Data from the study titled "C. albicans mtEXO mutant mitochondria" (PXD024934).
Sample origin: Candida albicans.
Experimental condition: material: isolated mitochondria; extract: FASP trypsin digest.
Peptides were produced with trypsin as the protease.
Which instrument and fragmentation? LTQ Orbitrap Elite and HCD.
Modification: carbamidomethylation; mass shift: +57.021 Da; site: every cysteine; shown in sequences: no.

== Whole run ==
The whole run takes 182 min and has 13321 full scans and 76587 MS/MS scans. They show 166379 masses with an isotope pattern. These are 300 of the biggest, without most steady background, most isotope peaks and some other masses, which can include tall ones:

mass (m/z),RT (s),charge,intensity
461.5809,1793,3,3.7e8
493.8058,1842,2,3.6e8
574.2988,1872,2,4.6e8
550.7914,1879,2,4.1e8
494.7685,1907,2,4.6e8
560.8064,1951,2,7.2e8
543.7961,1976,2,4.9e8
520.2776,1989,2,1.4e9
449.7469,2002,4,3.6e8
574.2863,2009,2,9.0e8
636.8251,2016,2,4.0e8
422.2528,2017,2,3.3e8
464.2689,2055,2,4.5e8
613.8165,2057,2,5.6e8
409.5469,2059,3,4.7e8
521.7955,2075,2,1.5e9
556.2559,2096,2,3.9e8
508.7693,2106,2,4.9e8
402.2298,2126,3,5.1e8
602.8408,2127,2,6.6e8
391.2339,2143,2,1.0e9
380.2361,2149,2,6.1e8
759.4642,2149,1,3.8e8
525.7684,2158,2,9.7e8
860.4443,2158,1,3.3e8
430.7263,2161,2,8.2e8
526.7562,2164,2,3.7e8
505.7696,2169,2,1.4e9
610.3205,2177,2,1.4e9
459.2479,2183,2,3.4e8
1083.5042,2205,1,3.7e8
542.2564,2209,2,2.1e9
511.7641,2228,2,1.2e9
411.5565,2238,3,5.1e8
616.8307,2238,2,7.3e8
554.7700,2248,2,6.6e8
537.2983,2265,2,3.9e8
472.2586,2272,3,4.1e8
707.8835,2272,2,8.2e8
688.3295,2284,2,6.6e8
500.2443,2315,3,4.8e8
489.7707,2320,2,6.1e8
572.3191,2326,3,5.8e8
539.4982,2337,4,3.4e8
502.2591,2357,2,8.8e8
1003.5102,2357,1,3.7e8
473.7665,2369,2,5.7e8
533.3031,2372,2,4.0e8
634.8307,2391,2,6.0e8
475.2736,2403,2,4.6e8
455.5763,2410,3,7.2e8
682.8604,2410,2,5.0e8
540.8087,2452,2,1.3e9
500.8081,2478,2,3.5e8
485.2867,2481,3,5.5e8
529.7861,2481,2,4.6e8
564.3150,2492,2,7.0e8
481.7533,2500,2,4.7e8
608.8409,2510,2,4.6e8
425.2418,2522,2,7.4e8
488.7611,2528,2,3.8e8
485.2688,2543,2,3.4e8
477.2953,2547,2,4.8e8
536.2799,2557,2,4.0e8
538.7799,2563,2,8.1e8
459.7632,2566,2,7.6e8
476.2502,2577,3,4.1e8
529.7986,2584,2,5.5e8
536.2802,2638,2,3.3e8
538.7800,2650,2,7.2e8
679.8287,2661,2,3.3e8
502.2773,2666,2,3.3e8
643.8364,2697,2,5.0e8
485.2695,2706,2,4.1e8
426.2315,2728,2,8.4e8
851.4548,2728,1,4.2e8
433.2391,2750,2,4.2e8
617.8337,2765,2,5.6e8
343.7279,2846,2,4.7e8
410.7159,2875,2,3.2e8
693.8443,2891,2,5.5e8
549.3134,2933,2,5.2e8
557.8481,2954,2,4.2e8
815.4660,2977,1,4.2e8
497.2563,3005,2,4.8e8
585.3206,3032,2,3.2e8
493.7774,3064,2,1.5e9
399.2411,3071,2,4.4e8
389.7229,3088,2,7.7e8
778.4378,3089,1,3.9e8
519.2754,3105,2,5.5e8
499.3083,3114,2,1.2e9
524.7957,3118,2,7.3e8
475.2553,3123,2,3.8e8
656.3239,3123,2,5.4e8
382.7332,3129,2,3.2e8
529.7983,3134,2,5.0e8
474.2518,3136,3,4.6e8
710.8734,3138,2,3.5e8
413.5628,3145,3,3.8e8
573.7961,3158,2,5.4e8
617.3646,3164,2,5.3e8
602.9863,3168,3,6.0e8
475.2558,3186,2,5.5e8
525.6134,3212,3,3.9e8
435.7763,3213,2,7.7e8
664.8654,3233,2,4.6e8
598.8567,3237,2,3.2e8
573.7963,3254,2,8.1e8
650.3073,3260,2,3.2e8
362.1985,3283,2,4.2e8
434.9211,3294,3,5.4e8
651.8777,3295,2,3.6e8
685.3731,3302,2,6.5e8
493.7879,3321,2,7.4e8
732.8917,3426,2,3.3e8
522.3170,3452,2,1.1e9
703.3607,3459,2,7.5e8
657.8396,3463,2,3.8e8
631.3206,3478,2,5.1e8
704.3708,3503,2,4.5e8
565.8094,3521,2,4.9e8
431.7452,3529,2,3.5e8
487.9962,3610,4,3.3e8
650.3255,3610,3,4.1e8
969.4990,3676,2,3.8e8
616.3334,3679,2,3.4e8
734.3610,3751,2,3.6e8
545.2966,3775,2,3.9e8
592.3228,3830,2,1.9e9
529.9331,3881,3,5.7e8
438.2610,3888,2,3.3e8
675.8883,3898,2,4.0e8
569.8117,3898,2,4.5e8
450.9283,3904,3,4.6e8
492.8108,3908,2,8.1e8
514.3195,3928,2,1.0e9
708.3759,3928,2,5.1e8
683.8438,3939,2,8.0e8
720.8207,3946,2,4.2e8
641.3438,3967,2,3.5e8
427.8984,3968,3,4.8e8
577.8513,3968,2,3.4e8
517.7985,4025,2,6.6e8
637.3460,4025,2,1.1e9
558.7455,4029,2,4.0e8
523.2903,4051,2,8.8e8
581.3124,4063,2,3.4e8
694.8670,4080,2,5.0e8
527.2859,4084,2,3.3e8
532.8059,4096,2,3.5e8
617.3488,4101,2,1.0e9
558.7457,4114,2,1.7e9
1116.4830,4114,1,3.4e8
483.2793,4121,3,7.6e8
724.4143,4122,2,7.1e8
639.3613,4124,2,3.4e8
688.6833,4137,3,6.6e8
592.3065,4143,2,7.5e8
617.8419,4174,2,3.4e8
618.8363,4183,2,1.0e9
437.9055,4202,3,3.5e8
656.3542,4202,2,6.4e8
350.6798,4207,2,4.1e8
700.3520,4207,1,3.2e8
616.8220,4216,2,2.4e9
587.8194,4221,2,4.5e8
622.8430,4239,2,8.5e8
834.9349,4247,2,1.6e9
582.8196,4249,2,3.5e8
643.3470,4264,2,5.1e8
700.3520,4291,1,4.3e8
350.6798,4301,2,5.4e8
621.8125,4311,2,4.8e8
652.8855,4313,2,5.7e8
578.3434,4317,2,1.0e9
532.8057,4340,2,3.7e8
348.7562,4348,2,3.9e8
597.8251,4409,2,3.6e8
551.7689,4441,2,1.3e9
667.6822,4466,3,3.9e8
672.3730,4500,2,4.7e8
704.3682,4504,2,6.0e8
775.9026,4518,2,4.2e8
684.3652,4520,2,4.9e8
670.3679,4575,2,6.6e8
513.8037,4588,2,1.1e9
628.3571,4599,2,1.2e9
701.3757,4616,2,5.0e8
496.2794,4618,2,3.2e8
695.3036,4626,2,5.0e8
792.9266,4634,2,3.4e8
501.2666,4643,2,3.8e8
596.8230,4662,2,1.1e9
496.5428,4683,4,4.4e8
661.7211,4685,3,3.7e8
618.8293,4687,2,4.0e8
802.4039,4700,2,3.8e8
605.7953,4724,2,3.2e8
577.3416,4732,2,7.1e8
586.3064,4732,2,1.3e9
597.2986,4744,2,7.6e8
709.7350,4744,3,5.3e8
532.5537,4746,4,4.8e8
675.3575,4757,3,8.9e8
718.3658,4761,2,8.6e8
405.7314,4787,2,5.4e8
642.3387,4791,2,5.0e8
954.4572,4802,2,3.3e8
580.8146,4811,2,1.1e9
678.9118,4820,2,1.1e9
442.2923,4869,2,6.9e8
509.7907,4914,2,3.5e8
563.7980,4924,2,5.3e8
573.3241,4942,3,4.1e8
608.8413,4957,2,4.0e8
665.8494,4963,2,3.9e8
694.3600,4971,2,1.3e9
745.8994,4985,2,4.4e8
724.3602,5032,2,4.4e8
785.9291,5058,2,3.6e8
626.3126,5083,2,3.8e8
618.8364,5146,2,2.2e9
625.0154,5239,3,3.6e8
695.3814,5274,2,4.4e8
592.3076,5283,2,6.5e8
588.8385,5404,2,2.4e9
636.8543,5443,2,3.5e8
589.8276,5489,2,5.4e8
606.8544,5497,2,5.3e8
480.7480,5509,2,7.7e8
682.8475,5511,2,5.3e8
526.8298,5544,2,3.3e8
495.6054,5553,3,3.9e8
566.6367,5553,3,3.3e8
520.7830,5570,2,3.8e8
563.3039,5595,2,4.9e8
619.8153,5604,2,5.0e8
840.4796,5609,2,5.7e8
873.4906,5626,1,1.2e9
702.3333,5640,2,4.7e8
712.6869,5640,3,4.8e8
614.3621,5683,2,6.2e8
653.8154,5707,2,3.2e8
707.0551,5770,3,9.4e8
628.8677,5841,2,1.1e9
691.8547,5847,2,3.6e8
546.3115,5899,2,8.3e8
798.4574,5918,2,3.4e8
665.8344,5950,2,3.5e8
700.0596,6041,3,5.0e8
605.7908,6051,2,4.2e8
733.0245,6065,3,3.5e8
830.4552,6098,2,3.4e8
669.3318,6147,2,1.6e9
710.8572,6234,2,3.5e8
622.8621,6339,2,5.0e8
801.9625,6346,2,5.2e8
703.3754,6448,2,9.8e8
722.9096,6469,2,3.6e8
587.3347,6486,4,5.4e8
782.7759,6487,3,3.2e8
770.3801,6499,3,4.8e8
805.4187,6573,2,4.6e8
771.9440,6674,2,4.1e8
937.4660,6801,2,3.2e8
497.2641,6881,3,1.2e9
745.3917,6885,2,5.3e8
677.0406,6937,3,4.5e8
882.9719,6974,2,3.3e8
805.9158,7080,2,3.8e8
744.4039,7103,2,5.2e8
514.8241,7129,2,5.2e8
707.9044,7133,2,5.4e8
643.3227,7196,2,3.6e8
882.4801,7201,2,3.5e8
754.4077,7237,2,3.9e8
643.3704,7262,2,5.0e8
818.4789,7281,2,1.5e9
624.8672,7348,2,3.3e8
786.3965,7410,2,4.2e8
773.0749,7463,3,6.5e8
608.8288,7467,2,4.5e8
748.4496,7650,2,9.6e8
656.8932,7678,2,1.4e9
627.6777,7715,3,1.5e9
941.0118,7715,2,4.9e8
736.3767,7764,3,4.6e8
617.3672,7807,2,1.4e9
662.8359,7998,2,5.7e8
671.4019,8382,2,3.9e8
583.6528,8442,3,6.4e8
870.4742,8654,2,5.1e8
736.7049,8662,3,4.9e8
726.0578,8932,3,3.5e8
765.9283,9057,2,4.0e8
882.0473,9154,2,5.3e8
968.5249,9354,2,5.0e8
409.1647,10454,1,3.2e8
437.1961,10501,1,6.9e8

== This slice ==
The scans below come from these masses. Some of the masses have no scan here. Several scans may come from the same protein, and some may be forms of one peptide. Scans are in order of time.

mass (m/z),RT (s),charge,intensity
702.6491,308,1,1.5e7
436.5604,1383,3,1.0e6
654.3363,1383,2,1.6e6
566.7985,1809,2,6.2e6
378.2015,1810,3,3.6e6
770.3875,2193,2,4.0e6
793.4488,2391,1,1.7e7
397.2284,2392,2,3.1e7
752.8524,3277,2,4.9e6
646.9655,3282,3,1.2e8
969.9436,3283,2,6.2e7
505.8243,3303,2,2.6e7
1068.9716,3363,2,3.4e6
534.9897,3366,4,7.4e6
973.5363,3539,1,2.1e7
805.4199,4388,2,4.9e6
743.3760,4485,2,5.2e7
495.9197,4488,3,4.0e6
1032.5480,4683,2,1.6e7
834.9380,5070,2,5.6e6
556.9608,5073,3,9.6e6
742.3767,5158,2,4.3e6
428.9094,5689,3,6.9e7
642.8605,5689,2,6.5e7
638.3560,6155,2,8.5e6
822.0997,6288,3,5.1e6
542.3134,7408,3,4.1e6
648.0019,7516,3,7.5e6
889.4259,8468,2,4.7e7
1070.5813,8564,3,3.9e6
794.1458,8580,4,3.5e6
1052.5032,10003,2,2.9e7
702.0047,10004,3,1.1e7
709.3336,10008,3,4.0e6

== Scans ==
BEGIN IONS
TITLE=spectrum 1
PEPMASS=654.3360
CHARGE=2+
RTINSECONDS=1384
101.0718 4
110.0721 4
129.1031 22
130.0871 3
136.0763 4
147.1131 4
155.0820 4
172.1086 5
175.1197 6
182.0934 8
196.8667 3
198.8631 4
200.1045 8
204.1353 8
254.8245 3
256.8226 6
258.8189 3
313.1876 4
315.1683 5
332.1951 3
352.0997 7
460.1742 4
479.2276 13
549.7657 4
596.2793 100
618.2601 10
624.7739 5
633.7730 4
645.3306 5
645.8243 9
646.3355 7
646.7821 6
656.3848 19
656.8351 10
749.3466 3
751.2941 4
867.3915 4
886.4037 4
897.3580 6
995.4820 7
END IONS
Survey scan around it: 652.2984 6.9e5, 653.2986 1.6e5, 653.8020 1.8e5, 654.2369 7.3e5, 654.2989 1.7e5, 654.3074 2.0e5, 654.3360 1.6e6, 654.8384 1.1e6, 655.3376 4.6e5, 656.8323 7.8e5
Fragment matches: a1 101.07; y1-H2O 129.10; y1-NH3 130.09; immonium Y 136.08; y1 147.11; a2 172.11; b2-H2O 182.09; b2 200.10; y2 204.14; b3 313.19; y3-NH3 315.17; y3 332.20; prec-H2O^2 645.33; prec-NH3^2 645.82; y7 867.39; y8 995.48
Call: QAIKENYEQGK
ID confidence: 99%
Runners-up: none close
Source protein: Uridylate kinase (URA6, Q59KZ3)

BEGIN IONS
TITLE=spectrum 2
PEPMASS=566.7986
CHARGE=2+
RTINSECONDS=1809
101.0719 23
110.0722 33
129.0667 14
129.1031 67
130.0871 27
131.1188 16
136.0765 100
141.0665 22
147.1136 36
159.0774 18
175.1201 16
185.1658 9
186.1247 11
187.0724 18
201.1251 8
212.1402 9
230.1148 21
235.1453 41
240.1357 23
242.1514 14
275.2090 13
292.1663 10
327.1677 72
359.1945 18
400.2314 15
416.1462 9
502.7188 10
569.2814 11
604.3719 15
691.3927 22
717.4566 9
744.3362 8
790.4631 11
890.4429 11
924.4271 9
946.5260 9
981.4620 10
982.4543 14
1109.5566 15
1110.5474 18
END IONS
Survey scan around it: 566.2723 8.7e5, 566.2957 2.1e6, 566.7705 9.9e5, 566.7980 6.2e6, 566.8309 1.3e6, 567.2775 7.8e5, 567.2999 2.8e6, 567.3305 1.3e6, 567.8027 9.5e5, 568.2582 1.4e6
Fragment matches: y1-H2O 129.10; y1-NH3 130.09; y1 147.11; a2 159.08; b2 187.07; y2 275.21; b4 416.15; y5 604.37; y6 717.46; y8 946.53
Call: ADDNIESIKK
ID confidence: 99%
Runners-up: none close
Source protein: Uridylate kinase (URA6, Q59KZ3)

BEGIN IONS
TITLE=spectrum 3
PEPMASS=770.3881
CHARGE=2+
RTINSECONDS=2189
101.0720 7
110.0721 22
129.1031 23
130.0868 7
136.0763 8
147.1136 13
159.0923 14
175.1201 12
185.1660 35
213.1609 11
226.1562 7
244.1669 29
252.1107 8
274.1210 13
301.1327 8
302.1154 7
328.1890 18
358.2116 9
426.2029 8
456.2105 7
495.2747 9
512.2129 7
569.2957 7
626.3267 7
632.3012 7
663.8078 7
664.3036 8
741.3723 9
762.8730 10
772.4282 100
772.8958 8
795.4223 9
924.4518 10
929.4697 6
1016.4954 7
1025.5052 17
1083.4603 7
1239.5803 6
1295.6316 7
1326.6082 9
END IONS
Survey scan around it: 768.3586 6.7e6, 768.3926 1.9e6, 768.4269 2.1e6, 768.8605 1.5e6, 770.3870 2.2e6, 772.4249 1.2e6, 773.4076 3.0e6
Fragment matches: immonium H 110.07; y1-H2O 129.10; y1-NH3 130.09; y1 147.11; immonium W 159.09; a2 185.17; b2 213.16; y2-H2O 226.16; y2 244.17; int HN 252.11; int DW-CO 274.12; int DW 302.12; b3 328.19; y3 358.21; y4 495.27; y11^2 663.81; y11^2+i 664.30; y7 795.42; y8 924.45; y9 1025.51; b11 1295.63; y11 1326.61
Call: LVDWTEGDKHNPK as its M+1 isotope
ID confidence: 99%
Runners-up: none close
Source protein: Major facilitator superfamily multidrug transporter NAG3 (NAG3, A0A1D8PQG0)

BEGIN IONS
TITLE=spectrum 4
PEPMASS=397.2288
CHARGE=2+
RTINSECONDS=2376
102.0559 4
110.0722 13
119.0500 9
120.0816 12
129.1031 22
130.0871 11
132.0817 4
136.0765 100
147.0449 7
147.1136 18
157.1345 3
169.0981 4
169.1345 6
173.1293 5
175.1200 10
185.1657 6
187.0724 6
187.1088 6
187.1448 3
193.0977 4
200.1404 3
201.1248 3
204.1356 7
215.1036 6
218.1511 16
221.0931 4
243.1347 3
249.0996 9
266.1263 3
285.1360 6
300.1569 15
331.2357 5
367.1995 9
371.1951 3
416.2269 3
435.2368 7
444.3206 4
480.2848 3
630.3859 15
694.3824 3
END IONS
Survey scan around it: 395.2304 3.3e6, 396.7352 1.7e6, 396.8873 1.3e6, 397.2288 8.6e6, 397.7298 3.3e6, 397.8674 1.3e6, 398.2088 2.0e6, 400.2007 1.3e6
Fragment matches: immonium E 102.06; y1-H2O 129.10; y1-NH3 130.09; immonium Y 136.08; y1 147.11; int GE 187.07; a2 193.10; y2-H2O 200.14; y2-NH3 201.12; y2 218.15; b2 221.09; int EL 243.13; int GEL 300.16; y3 331.24; y4 444.32; y6 630.39
Call: YGELIAK
ID confidence: 99%
Runners-up: none close
Source protein: Uridylate kinase (URA6, Q59KZ3)

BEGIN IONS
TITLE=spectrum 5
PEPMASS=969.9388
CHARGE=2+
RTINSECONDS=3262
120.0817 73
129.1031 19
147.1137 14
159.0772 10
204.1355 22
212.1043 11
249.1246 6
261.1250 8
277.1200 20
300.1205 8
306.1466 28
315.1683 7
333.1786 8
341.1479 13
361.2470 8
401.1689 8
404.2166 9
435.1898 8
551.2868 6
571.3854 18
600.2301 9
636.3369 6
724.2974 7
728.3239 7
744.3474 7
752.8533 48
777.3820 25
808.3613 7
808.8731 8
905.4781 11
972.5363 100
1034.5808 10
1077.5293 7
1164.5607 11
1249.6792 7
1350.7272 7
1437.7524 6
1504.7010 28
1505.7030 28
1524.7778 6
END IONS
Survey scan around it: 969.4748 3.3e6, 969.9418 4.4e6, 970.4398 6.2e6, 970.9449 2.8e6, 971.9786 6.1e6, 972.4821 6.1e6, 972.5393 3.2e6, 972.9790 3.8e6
Fragment matches: immonium F 120.08; y1-H2O 129.10; y1 147.11; b2 159.08; y2 204.14; int PN 212.10; int FE-CO 249.12; int FE 277.12; b3 306.15; y3-H2O 315.17; y3 333.18; int EPN 341.15; y4 404.22; b4 435.19; y5 551.29; int PNESGD 600.23; y14-NH3^2 744.35; y14^2 752.85; y7 777.38; y8 905.48; y10 1077.53; y11 1164.56; y14 1504.70; y14+i 1505.70
Call: SAFEPNESGDKPEFAEGK
ID confidence: 90%
Runners-up: none close
Source protein: Uridylate kinase (URA6, Q59KZ3)

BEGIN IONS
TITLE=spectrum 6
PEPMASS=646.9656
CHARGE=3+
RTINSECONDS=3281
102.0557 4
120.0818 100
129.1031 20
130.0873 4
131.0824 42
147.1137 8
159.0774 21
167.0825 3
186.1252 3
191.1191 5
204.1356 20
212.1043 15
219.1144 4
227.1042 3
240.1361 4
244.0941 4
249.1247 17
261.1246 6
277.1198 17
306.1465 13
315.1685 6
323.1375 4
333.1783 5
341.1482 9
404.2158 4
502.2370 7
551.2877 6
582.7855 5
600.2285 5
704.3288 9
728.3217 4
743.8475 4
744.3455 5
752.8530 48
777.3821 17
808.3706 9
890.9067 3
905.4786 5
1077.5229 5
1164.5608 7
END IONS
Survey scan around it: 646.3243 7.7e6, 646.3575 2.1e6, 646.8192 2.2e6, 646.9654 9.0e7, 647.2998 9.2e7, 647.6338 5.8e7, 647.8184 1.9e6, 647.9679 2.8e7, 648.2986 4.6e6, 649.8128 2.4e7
The same neutral mass as scan 5, in a different charge state and at about the same time. Shared peaks include scan 5's y3, y4, y5, y7, y8, y10, y11 and y14^2.
Fragment matches: immonium E 102.06; immonium F 120.08; y1-H2O 129.10; y1-NH3 130.09; a2 131.08; y1 147.11; b2 159.08; y2-H2O 186.13; int AF-CO 191.12; y2 204.14; int PN 212.10; int AF 219.11; int EP 227.10; int NE 244.09; int FE-CO 249.12; int FE 277.12; b3 306.15; y3-H2O 315.17; int EPN-H2O 323.14; y3 333.18; int EPN 341.15; y4 404.22; y5 551.29; y11^2 582.79; int PNESGD 600.23; y13^2 704.33; y14-H2O^2 743.85; y14-NH3^2 744.35; y14^2 752.85; y7 777.38; y15-H2O^2 808.37; y16^2 890.91; y8 905.48; y10 1077.52; y11 1164.56
Call: SAFEPNESGDKPEFAEGK
ID confidence: 99%
Runners-up: none close
Source protein: Uridylate kinase (URA6, Q59KZ3)

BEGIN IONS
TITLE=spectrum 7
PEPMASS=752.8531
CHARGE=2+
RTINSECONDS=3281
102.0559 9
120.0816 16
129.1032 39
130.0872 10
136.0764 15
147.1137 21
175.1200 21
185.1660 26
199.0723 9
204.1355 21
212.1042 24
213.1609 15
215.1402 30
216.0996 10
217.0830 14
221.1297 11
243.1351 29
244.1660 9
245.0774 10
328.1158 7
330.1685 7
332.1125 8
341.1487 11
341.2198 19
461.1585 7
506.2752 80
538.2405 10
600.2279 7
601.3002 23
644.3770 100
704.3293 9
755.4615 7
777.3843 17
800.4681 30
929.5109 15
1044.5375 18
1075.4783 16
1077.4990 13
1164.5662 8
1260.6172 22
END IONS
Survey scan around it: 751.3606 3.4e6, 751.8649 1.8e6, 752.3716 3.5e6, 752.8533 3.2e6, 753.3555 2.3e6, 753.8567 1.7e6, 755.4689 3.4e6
Against scan 5, this peptide measures about 434.17 Da lighter. The peaks in common include that scan's y1, y2, y7 and y11.
Fragment matches: immonium E 102.06; immonium F 120.08; y1-H2O 129.10; y1-NH3 130.09; y1 147.11; y2 204.14; b2 212.10; b3 341.15; b6 600.23; y13^2 704.33; y7 777.38; y11 1164.57
Call: PNESGDKPEFAEGK
ID confidence: 99%
Runners-up: none close
Source protein: Uridylate kinase (URA6, Q59KZ3)

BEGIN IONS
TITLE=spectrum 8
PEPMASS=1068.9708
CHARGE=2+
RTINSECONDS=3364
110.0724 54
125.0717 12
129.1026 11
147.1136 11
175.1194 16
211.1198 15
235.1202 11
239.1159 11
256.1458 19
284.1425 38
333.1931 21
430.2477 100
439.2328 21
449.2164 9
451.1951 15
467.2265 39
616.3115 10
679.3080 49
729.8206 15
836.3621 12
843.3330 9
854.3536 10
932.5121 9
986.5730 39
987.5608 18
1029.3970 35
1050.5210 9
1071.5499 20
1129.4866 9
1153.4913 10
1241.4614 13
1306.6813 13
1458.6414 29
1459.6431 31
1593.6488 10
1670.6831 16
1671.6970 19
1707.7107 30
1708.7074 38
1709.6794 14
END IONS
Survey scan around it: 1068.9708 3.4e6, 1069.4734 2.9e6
Fragment matches: immonium H 110.07; y1-H2O 129.10; y1 147.11; int TH-CO 211.12; int HP 235.12; int TH 239.12; int PW-CO 256.15; int PW 284.14; y2 333.19; y3 430.25; a4 439.23; b4-H2O 449.22; int THPD 451.20; b4 467.23; y5 616.31; b6 679.31; y12^2 729.82; b15^2 854.35; b10 1129.49; y12 1458.64; y12+i 1459.64; b15 1707.71; b15+i 1708.71
Call: VETHPDPHTDYNDADPWK
ID confidence: 90%
Runners-up: none close
Source protein: Major facilitator superfamily multidrug transporter NAG3 (NAG3, A0A1D8PQG0)

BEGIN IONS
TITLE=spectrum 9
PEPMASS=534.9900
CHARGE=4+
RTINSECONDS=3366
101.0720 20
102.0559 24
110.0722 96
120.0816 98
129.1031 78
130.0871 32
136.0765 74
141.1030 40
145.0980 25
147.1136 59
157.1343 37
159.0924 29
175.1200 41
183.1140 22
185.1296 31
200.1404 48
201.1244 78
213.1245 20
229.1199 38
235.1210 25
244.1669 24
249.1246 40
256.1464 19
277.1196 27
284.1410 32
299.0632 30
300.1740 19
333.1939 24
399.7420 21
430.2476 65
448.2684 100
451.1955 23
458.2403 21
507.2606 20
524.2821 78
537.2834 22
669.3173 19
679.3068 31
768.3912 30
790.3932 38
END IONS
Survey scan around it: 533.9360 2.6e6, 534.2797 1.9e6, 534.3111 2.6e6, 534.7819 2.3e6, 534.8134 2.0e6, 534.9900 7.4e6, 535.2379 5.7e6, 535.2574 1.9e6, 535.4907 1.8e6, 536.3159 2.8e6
Same neutral mass as scan 8, in a different charge state and at about the same time. Shared peaks include that scan's b6, y1, y2 and y3.
Fragment matches: immonium E 102.06; immonium H 110.07; y1-H2O 129.10; y1-NH3 130.09; immonium Y 136.08; y1 147.11; immonium W 159.09; a2 201.12; b2 229.12; y2 333.19; y3 430.25; int THPD 451.20; b6 679.31
Call: VETHPDPHTDYNDADPWK
ID confidence: 90%
Runners-up: none close
Source protein: Major facilitator superfamily multidrug transporter NAG3 (NAG3, A0A1D8PQG0)

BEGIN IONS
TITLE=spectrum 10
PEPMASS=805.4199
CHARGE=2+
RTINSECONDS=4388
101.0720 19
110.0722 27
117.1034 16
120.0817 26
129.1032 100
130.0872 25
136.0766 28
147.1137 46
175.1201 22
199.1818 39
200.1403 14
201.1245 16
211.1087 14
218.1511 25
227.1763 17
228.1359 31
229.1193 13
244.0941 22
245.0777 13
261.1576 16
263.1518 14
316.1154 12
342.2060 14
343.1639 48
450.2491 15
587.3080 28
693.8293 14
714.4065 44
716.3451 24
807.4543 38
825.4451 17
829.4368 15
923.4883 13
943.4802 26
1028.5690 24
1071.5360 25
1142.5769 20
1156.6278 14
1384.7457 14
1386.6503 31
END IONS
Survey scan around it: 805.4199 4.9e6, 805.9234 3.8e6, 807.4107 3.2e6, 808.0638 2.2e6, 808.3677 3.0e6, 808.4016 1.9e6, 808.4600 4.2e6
Fragment matches: immonium Q 101.07; immonium F 120.08; y1-H2O 129.10; y1-NH3 130.09; y1 147.11; y2-H2O 200.14; y2-NH3 201.12; y2 218.15; y8 923.49
Call: KMDQALTFENTIAK
ID confidence: 60%
Runners-up: other, probability 40%
Source protein: Uridylate kinase (URA6, Q59KZ3), if the peptide is right

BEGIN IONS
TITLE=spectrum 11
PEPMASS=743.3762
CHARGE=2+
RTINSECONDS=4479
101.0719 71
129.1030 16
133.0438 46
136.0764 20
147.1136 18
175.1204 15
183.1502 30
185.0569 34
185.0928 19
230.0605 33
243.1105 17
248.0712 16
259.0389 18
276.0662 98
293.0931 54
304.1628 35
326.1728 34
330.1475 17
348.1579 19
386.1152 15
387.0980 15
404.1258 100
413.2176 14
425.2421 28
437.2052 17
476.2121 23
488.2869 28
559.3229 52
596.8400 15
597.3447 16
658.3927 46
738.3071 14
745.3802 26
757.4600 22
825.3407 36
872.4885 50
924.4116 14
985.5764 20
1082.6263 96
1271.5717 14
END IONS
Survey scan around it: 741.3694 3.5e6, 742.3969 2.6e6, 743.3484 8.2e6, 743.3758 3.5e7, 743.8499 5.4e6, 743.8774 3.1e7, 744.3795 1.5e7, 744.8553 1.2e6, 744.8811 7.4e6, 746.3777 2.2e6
Fragment matches: immonium Q 101.07; y1-H2O 129.10; a1 133.04; y1 147.11; int NQ 243.11; a2 248.07; b2 276.07; int PID 326.17; b3-H2O 386.12; b3-NH3 387.10; b3 404.13; int VANQ 413.22; int PIDV 425.24; y4 488.29; y5 559.32; y11-H2O^2 596.84; y11-H2O^2+i 597.34; y6 658.39; y7 757.46; y8 872.49; y9 985.58; y10 1082.63
Call: CDQPIDVVANQVK
ID confidence: 99%
Runners-up: none close
Source protein: Uridylate kinase (URA6, Q59KZ3)

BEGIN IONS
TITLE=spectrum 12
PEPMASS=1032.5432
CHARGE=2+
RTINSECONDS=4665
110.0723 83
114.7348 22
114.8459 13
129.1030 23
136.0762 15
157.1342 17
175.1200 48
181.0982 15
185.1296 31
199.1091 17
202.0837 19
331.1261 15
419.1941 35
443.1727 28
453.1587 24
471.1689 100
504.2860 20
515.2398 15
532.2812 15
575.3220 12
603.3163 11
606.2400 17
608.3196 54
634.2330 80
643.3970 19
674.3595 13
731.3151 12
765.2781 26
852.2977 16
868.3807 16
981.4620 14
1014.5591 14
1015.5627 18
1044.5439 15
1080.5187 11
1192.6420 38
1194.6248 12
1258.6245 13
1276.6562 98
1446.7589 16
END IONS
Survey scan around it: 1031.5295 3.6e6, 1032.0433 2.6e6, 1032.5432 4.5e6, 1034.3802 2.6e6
Fragment matches: immonium H 110.07; y1-H2O 129.10; immonium Y 136.08; a2 157.13; b2 185.13; int PTYG 419.19; y4 515.24; int PTYGI 532.28; b7 674.36; y6 731.32; y7 868.38; y8 981.46; y9 1080.52; y11-H2O 1258.62; y11 1276.66; y13 1446.76
Call: AIAPTYGIPVVLHTDHCAK as its M+1 isotope
ID confidence: 90%
Runners-up: none close
Source protein: Fructose-bisphosphate aldolase (FBA1, Q9URB4)

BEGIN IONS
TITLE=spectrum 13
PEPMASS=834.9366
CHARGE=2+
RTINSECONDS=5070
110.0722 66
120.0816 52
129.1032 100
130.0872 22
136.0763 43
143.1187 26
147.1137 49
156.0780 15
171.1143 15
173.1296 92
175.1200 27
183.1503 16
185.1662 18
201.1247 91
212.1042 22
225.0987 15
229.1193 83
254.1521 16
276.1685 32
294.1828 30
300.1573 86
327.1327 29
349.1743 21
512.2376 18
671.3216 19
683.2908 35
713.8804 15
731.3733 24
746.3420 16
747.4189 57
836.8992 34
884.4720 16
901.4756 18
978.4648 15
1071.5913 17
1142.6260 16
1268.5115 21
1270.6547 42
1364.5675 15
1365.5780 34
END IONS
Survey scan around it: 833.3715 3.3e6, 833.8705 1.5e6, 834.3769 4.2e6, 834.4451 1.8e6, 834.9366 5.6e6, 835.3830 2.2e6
Fragment matches: immonium H 110.07; immonium F 120.08; y1-H2O 129.10; y1-NH3 130.09; y1 147.11; a2 201.12; b2 229.12; y2 294.18; b3 300.16; y7 884.47; y11 1270.65
Call: IDAVGTDIHPNIEFK
ID confidence: 90%
Runners-up: none close
Source protein: ubiquitinyl hydrolase 1 (CAALFM_C210050WA, A0A1D8PIM4)
Probably co-isolated: LVSDIAGLGIPDKDTR (2+), giving y1 175.12; y2 276.17; y6 731.37; y8 901.48; y10 1071.59; y11 1142.63

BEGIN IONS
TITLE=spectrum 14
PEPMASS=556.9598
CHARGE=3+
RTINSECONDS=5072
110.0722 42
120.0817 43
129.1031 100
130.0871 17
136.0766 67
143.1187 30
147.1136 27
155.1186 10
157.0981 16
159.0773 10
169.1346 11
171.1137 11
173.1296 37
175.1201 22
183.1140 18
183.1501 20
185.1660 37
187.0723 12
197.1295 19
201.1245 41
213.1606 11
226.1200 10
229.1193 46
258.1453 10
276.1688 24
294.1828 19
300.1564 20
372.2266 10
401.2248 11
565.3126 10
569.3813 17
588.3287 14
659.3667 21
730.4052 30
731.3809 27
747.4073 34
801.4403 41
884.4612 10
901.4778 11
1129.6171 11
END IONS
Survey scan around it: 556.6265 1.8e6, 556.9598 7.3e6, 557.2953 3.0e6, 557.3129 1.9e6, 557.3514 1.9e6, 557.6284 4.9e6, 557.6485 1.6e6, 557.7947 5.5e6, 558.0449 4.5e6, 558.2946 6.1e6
The same neutral mass as scan 13, in a different charge state and at about the same time. Shared peaks include that scan's b2, b3, y1, y2 and y7.
Fragment matches: immonium H 110.07; immonium F 120.08; y1-H2O 129.10; y1-NH3 130.09; y1 147.11; a2 201.12; b2 229.12; int VGT 258.15; y2 294.18; b3 300.16; y6 747.41; y7 884.46
Call: IDAVGTDIHPNIEFK
ID confidence: 90%
Runners-up: none close
Source protein: ubiquitinyl hydrolase 1 (CAALFM_C210050WA, A0A1D8PIM4)

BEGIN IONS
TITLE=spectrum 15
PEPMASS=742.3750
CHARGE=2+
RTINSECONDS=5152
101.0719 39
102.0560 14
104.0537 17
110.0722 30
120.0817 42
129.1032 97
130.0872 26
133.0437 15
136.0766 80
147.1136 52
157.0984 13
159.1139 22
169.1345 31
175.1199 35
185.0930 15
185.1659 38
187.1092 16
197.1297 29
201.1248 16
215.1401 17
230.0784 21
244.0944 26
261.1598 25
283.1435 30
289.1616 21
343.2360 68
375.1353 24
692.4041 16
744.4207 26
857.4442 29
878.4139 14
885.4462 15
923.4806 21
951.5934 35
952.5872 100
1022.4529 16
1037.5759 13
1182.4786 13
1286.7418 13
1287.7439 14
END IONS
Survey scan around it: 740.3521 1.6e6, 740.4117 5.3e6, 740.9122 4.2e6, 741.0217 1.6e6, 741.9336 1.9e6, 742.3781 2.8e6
Fragment matches: immonium Q 101.07; immonium E 102.06; immonium M 104.05; immonium F 120.08; y1-H2O 129.10; y1-NH3 130.09; y1 147.11; y2-NH3 201.12; b3 375.14; y8 923.48
Call: MDQALTFENTIAK as its M+2 isotope
ID confidence: 50%
Runners-up: other, probability 50%
Source protein: Uridylate kinase (URA6, Q59KZ3), if the peptide is right

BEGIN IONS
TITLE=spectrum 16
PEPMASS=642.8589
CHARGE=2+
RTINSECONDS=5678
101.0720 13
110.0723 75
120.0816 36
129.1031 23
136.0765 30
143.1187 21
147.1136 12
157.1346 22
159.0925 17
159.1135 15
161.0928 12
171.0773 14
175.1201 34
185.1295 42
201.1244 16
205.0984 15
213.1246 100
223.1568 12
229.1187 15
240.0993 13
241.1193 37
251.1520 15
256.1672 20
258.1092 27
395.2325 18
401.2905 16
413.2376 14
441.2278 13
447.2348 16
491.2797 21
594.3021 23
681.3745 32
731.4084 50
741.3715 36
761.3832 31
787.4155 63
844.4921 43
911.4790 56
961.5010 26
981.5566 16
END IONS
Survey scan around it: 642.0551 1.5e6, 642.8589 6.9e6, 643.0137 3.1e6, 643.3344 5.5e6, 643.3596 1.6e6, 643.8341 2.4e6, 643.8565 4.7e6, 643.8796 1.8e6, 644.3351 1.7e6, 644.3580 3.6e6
Fragment matches: immonium H 110.07; immonium F 120.08; y1 175.12; b2 205.10; y3 401.29; b4 441.23; y9^2 491.28; y7 731.41; y8 844.49; y9 981.56
Call: GFVHLSAGDLLR
ID confidence: 99%
Runners-up: none close
Source protein: Uridylate kinase (URA6, Q59KZ3)
Probably co-isolated: TSSVGLFFGAGSR (2+), giving y5 447.23; y6 594.30; y7 741.37; y9 911.48

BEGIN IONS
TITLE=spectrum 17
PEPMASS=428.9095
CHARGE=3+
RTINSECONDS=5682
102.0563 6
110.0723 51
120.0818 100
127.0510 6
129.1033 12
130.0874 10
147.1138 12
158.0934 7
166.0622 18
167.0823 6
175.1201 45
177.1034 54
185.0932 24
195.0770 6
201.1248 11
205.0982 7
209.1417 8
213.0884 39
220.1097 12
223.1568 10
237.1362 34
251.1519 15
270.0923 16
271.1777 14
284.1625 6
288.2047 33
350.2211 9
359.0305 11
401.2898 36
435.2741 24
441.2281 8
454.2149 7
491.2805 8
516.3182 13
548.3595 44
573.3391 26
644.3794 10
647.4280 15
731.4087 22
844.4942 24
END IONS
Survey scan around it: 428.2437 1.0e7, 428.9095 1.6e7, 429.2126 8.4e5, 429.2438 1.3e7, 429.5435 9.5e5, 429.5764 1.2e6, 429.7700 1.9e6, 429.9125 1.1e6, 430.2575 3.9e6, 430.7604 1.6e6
Same neutral mass as scan 16, in a different charge state and at about the same time. Shared peaks include scan 16's b2, b4, y1, y3, y7, y8 and y9^2.
Fragment matches: immonium H 110.07; immonium F 120.08; y1-NH3 158.09; y1 175.12; a2 177.10; int LS 201.12; b2 205.10; int VH-CO 209.14; int HL-CO 223.16; int VH 237.14; int HL 251.15; y2-NH3 271.18; y2 288.20; int VHL 350.22; y3 401.29; b4 441.23; y9^2 491.28; y4 516.32; y5 573.34; y6 644.38; y7 731.41; y8 844.49
Call: GFVHLSAGDLLR
ID confidence: 99%
Runners-up: none close
Source protein: Uridylate kinase (URA6, Q59KZ3)

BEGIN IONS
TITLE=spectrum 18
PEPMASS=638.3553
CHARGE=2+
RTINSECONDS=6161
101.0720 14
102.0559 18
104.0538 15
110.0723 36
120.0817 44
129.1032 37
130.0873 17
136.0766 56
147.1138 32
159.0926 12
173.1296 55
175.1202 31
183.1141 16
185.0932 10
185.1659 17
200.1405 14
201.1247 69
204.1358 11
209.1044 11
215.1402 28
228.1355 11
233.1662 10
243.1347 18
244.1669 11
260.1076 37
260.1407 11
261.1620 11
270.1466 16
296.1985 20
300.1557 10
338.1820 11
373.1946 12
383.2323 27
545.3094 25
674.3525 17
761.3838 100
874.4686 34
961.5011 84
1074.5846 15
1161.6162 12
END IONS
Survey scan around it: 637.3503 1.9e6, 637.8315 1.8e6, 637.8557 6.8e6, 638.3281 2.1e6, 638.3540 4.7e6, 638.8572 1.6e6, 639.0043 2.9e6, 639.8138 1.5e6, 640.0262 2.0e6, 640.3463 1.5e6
Fragment matches: immonium E 102.06; a2 173.13; y1 175.12; b2-H2O 183.11; b2 201.12; b3-H2O 296.20; int AEV 300.16; b4-H2O 383.23; y5 545.31; y6 674.35; y7 761.38; y8 874.47; y9 961.50; y10 1074.58; y11 1161.62
Call: LSISISEAEVAR as its M+1 isotope
ID confidence: 90%
Runners-up: none close
Source protein: Cytochrome b-c1 complex reductase subunit, mitochondrial (COR1, A0A1D8PP59)

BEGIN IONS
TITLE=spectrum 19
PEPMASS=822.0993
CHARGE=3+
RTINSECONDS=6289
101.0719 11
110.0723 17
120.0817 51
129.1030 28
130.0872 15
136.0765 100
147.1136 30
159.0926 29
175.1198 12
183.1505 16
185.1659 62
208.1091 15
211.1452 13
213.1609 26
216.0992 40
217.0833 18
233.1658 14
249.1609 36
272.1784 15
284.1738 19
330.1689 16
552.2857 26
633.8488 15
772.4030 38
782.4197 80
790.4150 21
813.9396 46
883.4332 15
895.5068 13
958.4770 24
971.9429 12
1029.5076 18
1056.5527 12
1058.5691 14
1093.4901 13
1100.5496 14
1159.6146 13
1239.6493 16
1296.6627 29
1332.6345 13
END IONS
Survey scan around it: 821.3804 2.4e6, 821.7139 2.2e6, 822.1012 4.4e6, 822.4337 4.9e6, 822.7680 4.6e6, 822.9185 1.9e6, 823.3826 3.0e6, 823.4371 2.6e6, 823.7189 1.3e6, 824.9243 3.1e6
Fragment matches: immonium Q 101.07; immonium H 110.07; y1-H2O 129.10; y1-NH3 130.09; immonium Y 136.08; y1 147.11; a2 185.17; b2 213.16; y2 284.17; int SEL 330.17; y6 772.40; y7-NH3 883.43; y8 1029.51; y10 1239.65; y11 1296.66
Call: IVSELAEGAGQLGPLEQPYDIHK
ID confidence: 90%
Runners-up: none close
Source protein: Major facilitator superfamily multidrug transporter NAG3 (NAG3, A0A1D8PQG0)

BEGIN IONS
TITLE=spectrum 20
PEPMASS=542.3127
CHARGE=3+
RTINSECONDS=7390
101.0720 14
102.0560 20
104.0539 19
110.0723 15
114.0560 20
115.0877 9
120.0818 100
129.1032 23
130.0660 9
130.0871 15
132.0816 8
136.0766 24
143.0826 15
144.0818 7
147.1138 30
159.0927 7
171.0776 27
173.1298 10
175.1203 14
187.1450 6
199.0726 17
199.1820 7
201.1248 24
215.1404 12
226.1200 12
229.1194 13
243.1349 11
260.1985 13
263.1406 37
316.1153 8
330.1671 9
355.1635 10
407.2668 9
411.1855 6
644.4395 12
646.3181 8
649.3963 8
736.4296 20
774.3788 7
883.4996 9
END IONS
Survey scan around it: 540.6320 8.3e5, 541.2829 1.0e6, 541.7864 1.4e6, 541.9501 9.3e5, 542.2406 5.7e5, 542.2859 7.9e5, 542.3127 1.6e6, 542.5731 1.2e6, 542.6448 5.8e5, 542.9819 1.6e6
Fragment matches: immonium Q 101.07; a1 102.06; y1-H2O 129.10; y1-NH3 130.09; y1 147.11; y3^2 187.15; y2 260.20; b3 316.12; b4-H2O 411.19; y6 644.44
Call: EGEIVPQEVTVALLK
ID confidence: 90%
Runners-up: none close
Source protein: Uridylate kinase (URA6, Q59KZ3)

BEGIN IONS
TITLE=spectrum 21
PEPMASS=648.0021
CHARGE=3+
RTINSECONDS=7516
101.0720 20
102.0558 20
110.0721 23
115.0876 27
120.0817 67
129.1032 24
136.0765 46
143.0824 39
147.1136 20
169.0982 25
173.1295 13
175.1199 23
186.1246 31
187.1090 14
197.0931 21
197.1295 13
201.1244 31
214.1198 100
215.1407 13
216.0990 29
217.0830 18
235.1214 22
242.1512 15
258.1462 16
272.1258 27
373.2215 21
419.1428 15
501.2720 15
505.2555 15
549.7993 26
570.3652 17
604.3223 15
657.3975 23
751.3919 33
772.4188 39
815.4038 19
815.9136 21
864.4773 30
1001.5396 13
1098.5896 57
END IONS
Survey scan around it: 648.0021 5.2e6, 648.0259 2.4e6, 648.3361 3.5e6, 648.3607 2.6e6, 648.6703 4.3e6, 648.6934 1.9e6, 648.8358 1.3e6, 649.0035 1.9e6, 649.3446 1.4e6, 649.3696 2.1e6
Fragment matches: immonium E 102.06; immonium H 110.07; immonium F 120.08; int VS-H2O 169.10; y1 175.12; a2 186.12; int VS 187.11; b2-NH3 197.09; b2 214.12; int SE 217.08; int PH 235.12; int SESD 419.14; y8^2 501.27; y4 505.26; y9^2 549.80; y5 604.32; y6 751.39; y14^2 815.40; y7 864.48; y8 1001.54; y9 1098.59
Call: VNVSESDLPHLFVWSGR
ID confidence: 99%
Runners-up: none close
Source protein: ubiquitinyl hydrolase 1 (CAALFM_C210050WA, A0A1D8PIM4)
Probably co-isolated: AAELSVALQSTVDSPLNVK (3+), giving b2 143.08; y1 147.11; b3 272.13; y5 570.37; y6 657.40; y7 772.42

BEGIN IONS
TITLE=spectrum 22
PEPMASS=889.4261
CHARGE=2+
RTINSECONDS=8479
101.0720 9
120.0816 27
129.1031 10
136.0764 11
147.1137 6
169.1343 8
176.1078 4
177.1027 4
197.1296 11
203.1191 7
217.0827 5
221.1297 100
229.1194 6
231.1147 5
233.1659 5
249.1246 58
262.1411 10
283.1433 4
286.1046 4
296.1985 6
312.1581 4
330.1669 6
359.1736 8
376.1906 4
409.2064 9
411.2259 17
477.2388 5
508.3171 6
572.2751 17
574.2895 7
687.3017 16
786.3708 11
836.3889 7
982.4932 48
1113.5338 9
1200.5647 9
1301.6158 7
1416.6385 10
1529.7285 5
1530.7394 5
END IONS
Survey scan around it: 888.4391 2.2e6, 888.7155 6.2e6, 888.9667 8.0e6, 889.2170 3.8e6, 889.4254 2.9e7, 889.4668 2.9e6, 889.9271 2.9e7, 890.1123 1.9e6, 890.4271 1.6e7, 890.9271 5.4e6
Fragment matches: immonium F 120.08; y1-H2O 129.10; immonium Y 136.08; y1 147.11; int PV-CO 169.13; int PV 197.13; int DT 217.08; a2 221.13; int ID 229.12; b2-H2O 231.11; b2 249.12; y2 262.14; int PVV 296.20; int IDT-H2O 312.16; int IDT 330.17; int FID 376.19; y3 409.21; int PVVD 411.23; b4 477.24; y4 572.28; int PVVDY 574.29; y5 687.30; y6 786.37; y8 982.49; y9 1113.53; y10 1200.56; y11 1301.62; y12 1416.64; y13 1529.73; y13+i 1530.74
Call: TFIDTSMPVVDYFDK
ID confidence: 99%
Runners-up: none close
Source protein: Uridylate kinase (URA6, Q59KZ3)

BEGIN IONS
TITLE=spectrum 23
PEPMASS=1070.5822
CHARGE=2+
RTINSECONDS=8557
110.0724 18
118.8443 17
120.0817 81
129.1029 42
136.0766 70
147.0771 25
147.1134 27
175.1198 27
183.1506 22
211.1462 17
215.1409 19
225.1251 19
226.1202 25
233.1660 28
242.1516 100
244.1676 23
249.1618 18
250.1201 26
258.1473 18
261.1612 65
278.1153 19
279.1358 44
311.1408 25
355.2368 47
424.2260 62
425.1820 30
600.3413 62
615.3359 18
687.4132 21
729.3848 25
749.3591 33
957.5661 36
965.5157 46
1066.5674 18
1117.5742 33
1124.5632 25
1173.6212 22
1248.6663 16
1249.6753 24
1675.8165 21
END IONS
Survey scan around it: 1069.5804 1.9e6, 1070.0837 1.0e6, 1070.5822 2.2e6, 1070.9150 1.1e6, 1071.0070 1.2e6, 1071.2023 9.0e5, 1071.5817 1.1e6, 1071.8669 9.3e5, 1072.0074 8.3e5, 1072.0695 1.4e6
Fragment matches: immonium F 120.08; y1-H2O 129.10; immonium Y 136.08; y1 147.11; a2 233.17; int VGT 258.15; b2 261.16; b3 424.23; y9 957.57; b9 1066.57
Call: IFYLLTNSNDPVGTLELTK as its M+2 isotope
ID confidence: 55%
Runners-up: other, probability 45%
Source protein: ubiquitinyl hydrolase 1 (CAALFM_C210050WA, A0A1D8PIM4), if the peptide is right

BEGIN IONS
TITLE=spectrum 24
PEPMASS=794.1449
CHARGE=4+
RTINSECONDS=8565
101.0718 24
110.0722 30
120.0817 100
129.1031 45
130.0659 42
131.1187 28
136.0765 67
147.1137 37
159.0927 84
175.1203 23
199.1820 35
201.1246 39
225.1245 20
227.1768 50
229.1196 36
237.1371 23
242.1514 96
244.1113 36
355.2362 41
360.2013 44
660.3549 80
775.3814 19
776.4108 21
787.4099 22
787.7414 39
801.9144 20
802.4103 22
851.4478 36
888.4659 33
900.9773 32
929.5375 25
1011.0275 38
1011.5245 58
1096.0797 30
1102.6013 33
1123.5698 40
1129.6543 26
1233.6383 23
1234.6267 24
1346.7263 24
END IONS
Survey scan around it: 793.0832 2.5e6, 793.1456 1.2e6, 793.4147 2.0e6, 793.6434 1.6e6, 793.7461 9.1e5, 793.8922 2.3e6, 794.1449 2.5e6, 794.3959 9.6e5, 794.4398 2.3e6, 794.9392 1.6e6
Fragment matches: nothing assigned
Call: not identified

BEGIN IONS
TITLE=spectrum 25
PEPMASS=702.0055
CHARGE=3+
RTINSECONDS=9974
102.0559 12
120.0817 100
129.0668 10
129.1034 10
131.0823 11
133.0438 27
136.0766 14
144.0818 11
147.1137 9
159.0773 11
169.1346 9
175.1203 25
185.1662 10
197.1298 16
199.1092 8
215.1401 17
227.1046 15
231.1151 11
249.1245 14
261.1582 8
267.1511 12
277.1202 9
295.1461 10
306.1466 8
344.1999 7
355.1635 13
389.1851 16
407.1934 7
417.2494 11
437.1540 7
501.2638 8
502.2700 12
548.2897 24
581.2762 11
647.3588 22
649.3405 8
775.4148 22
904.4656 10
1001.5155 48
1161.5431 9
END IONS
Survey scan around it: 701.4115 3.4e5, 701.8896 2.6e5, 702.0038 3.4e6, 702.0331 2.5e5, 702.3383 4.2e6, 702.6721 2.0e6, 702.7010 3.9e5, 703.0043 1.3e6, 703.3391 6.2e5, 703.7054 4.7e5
Fragment matches: immonium E 102.06; immonium F 120.08; a2 131.08; immonium C(cam) 133.04; b2 159.08; y1 175.12; int TL-H2O 197.13; int PE-CO 199.11; int TL 215.14; int PE 227.10; int FT-H2O 231.12; int FT 249.12; int FF-CO 267.15; int FE 277.12; int FF 295.15; b3 306.15; int VML 344.20; int PEQ 355.16; b4-H2O 389.19; b4 407.19; y3 417.25; int FEC 437.15; y8^2 501.26; b5-H2O 502.27; y4 548.29; y9^2 581.28; y5 647.36; b6-H2O 649.34; y6 775.41; y7 904.47; y8 1001.52; y9 1161.54
Call: SAFTLFFECPEQVMLER
ID confidence: 99%
Runners-up: none close
Source protein: Uridylate kinase (URA6, Q59KZ3)

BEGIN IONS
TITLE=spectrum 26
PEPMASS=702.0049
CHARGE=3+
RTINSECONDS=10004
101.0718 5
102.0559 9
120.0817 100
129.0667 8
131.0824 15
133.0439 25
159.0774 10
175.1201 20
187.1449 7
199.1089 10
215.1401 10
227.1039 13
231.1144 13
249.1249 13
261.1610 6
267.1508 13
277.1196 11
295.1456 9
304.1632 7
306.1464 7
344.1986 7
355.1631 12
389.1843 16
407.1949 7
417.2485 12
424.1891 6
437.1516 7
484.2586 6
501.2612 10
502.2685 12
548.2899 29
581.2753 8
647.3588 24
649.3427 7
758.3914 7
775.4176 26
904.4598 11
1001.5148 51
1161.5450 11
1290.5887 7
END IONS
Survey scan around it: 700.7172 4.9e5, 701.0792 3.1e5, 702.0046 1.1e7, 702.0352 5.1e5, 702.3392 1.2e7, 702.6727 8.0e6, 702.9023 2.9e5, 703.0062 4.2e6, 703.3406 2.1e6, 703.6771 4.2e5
Same precursor as scan 25. The peaks in common include scan 25's y4, y5, y6, y7, y8, y8^2, y9 and y9^2.
Fragment matches: immonium Q 101.07; immonium E 102.06; immonium F 120.08; a2 131.08; immonium C(cam) 133.04; b2 159.08; y1 175.12; int TL-CO 187.14; int PE-CO 199.11; int TL 215.14; int PE 227.10; int FT-H2O 231.11; int FT 249.12; int LF 261.16; int FF-CO 267.15; int FE 277.12; int FF 295.15; y2 304.16; b3 306.15; int PEQ 355.16; b4-H2O 389.18; b4 407.19; y3 417.25; int FFE 424.19; int FEC 437.15; y8^2 501.26; b5-H2O 502.27; y4 548.29; y9^2 581.28; y5 647.36; b6-H2O 649.34; y6-NH3 758.39; y6 775.42; y7 904.46; y8 1001.51; y9 1161.55; y10 1290.59
Call: SAFTLFFECPEQVMLER
ID confidence: 99%
Runners-up: none close
Source protein: Uridylate kinase (URA6, Q59KZ3)

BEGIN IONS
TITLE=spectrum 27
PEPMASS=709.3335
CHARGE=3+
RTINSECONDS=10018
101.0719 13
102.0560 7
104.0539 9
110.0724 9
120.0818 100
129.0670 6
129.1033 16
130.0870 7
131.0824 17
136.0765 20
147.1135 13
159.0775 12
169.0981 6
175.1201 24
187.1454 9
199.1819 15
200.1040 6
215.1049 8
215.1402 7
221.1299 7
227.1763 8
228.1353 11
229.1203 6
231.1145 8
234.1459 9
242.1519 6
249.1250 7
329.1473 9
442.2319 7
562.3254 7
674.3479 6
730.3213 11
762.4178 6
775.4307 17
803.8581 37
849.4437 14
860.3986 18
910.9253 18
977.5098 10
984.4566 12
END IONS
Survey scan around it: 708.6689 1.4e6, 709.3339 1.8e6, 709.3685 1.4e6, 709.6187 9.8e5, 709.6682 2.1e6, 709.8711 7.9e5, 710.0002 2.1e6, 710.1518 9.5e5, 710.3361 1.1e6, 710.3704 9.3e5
Fragment matches: immonium Q 101.07; immonium E 102.06; immonium M 104.05; immonium F 120.08; a2 131.08; b2 159.08; y1 175.12; int TL-CO 187.15; int TL 215.14; int FT-CO 221.13; int QV 228.14; int FT-H2O 231.11; int FT 249.13; y11^2 730.32; y12^2 803.86; y13^2 860.40; y14^2 910.93; y15^2 984.46
Call: SAFTLFFECPEQVMLER plus a sodium ion in place of a proton (+21.982 Da), site not determined
ID confidence: 40%
Runners-up: other, probability 60%
Source protein: Uridylate kinase (URA6, Q59KZ3), if the peptide is right

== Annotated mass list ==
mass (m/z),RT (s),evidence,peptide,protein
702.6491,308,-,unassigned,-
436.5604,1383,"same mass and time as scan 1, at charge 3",QAIKENYEQGK,URA6
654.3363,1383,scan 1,QAIKENYEQGK,URA6
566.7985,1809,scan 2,ADDNIESIKK,URA6
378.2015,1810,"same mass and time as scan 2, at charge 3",ADDNIESIKK,URA6
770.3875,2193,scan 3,LVDWTEGDKHNPK as its M+1 isotope,NAG3
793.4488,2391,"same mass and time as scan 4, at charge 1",YGELIAK,URA6
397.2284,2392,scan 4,YGELIAK,URA6
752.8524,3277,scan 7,PNESGDKPEFAEGK,URA6
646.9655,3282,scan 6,SAFEPNESGDKPEFAEGK,URA6
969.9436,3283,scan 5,SAFEPNESGDKPEFAEGK,URA6
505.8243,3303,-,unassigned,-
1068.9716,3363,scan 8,VETHPDPHTDYNDADPWK,NAG3
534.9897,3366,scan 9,VETHPDPHTDYNDADPWK,NAG3
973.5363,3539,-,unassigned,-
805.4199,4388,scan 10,KMDQALTFENTIAK (uncertain),"URA6, if the peptide is right"
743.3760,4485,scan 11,CDQPIDVVANQVK,URA6
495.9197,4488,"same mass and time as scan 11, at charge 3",CDQPIDVVANQVK,URA6
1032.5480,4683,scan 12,AIAPTYGIPVVLHTDHCAK as its M+1 isotope,FBA1
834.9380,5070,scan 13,IDAVGTDIHPNIEFK,ubiquitinyl hydrolase 1 (A0A1D8PIM4)
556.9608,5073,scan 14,IDAVGTDIHPNIEFK,ubiquitinyl hydrolase 1 (A0A1D8PIM4)
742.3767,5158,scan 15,MDQALTFENTIAK as its M+2 isotope (uncertain),"URA6, if the peptide is right"
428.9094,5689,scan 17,GFVHLSAGDLLR,URA6
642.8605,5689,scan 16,GFVHLSAGDLLR,URA6
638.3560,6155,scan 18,LSISISEAEVAR as its M+1 isotope,COR1
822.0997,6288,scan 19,IVSELAEGAGQLGPLEQPYDIHK,NAG3
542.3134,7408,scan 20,EGEIVPQEVTVALLK,URA6
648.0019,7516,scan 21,VNVSESDLPHLFVWSGR,ubiquitinyl hydrolase 1 (A0A1D8PIM4)
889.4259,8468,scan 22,TFIDTSMPVVDYFDK,URA6
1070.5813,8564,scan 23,IFYLLTNSNDPVGTLELTK as its M+2 isotope (uncertain),"ubiquitinyl hydrolase 1 (A0A1D8PIM4), if the peptide is right"
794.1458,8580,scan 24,unassigned,-
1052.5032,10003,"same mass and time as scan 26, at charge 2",SAFTLFFECPEQVMLER,URA6
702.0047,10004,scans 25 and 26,SAFTLFFECPEQVMLER,URA6
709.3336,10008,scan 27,"SAFTLFFECPEQVMLER, carrying a sodium ion in place of a proton (+21.982 Da) at an undetermined site (only a guess)","URA6, if the peptide is right"

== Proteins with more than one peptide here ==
- Scans 1, 2, 4, 5, 6, 7, 11, 16, 17, 20, 22, 25 and 26: 10 peptides of Uridylate kinase (URA6, Q59KZ3). These scans cover residues 72-89, 115-126, 136-142, 146-171, 196-212, 223-232, 236-250 and 259-271 of its 279 residues. Scans 10, 15 and 27 may belong here too.
- Scans 3, 8, 9 and 19: 3 peptides of Major facilitator superfamily multidrug transporter NAG3 (NAG3, A0A1D8PQG0). These scans cover residues 43-83 and 94-106 of its 561 residues.
- Scans 13, 14 and 21: 2 peptides of ubiquitinyl hydrolase 1 (CAALFM_C210050WA, A0A1D8PIM4). These scans cover residues 870-884 and 1190-1206 of its 1383 residues. Scan 23 may belong here too.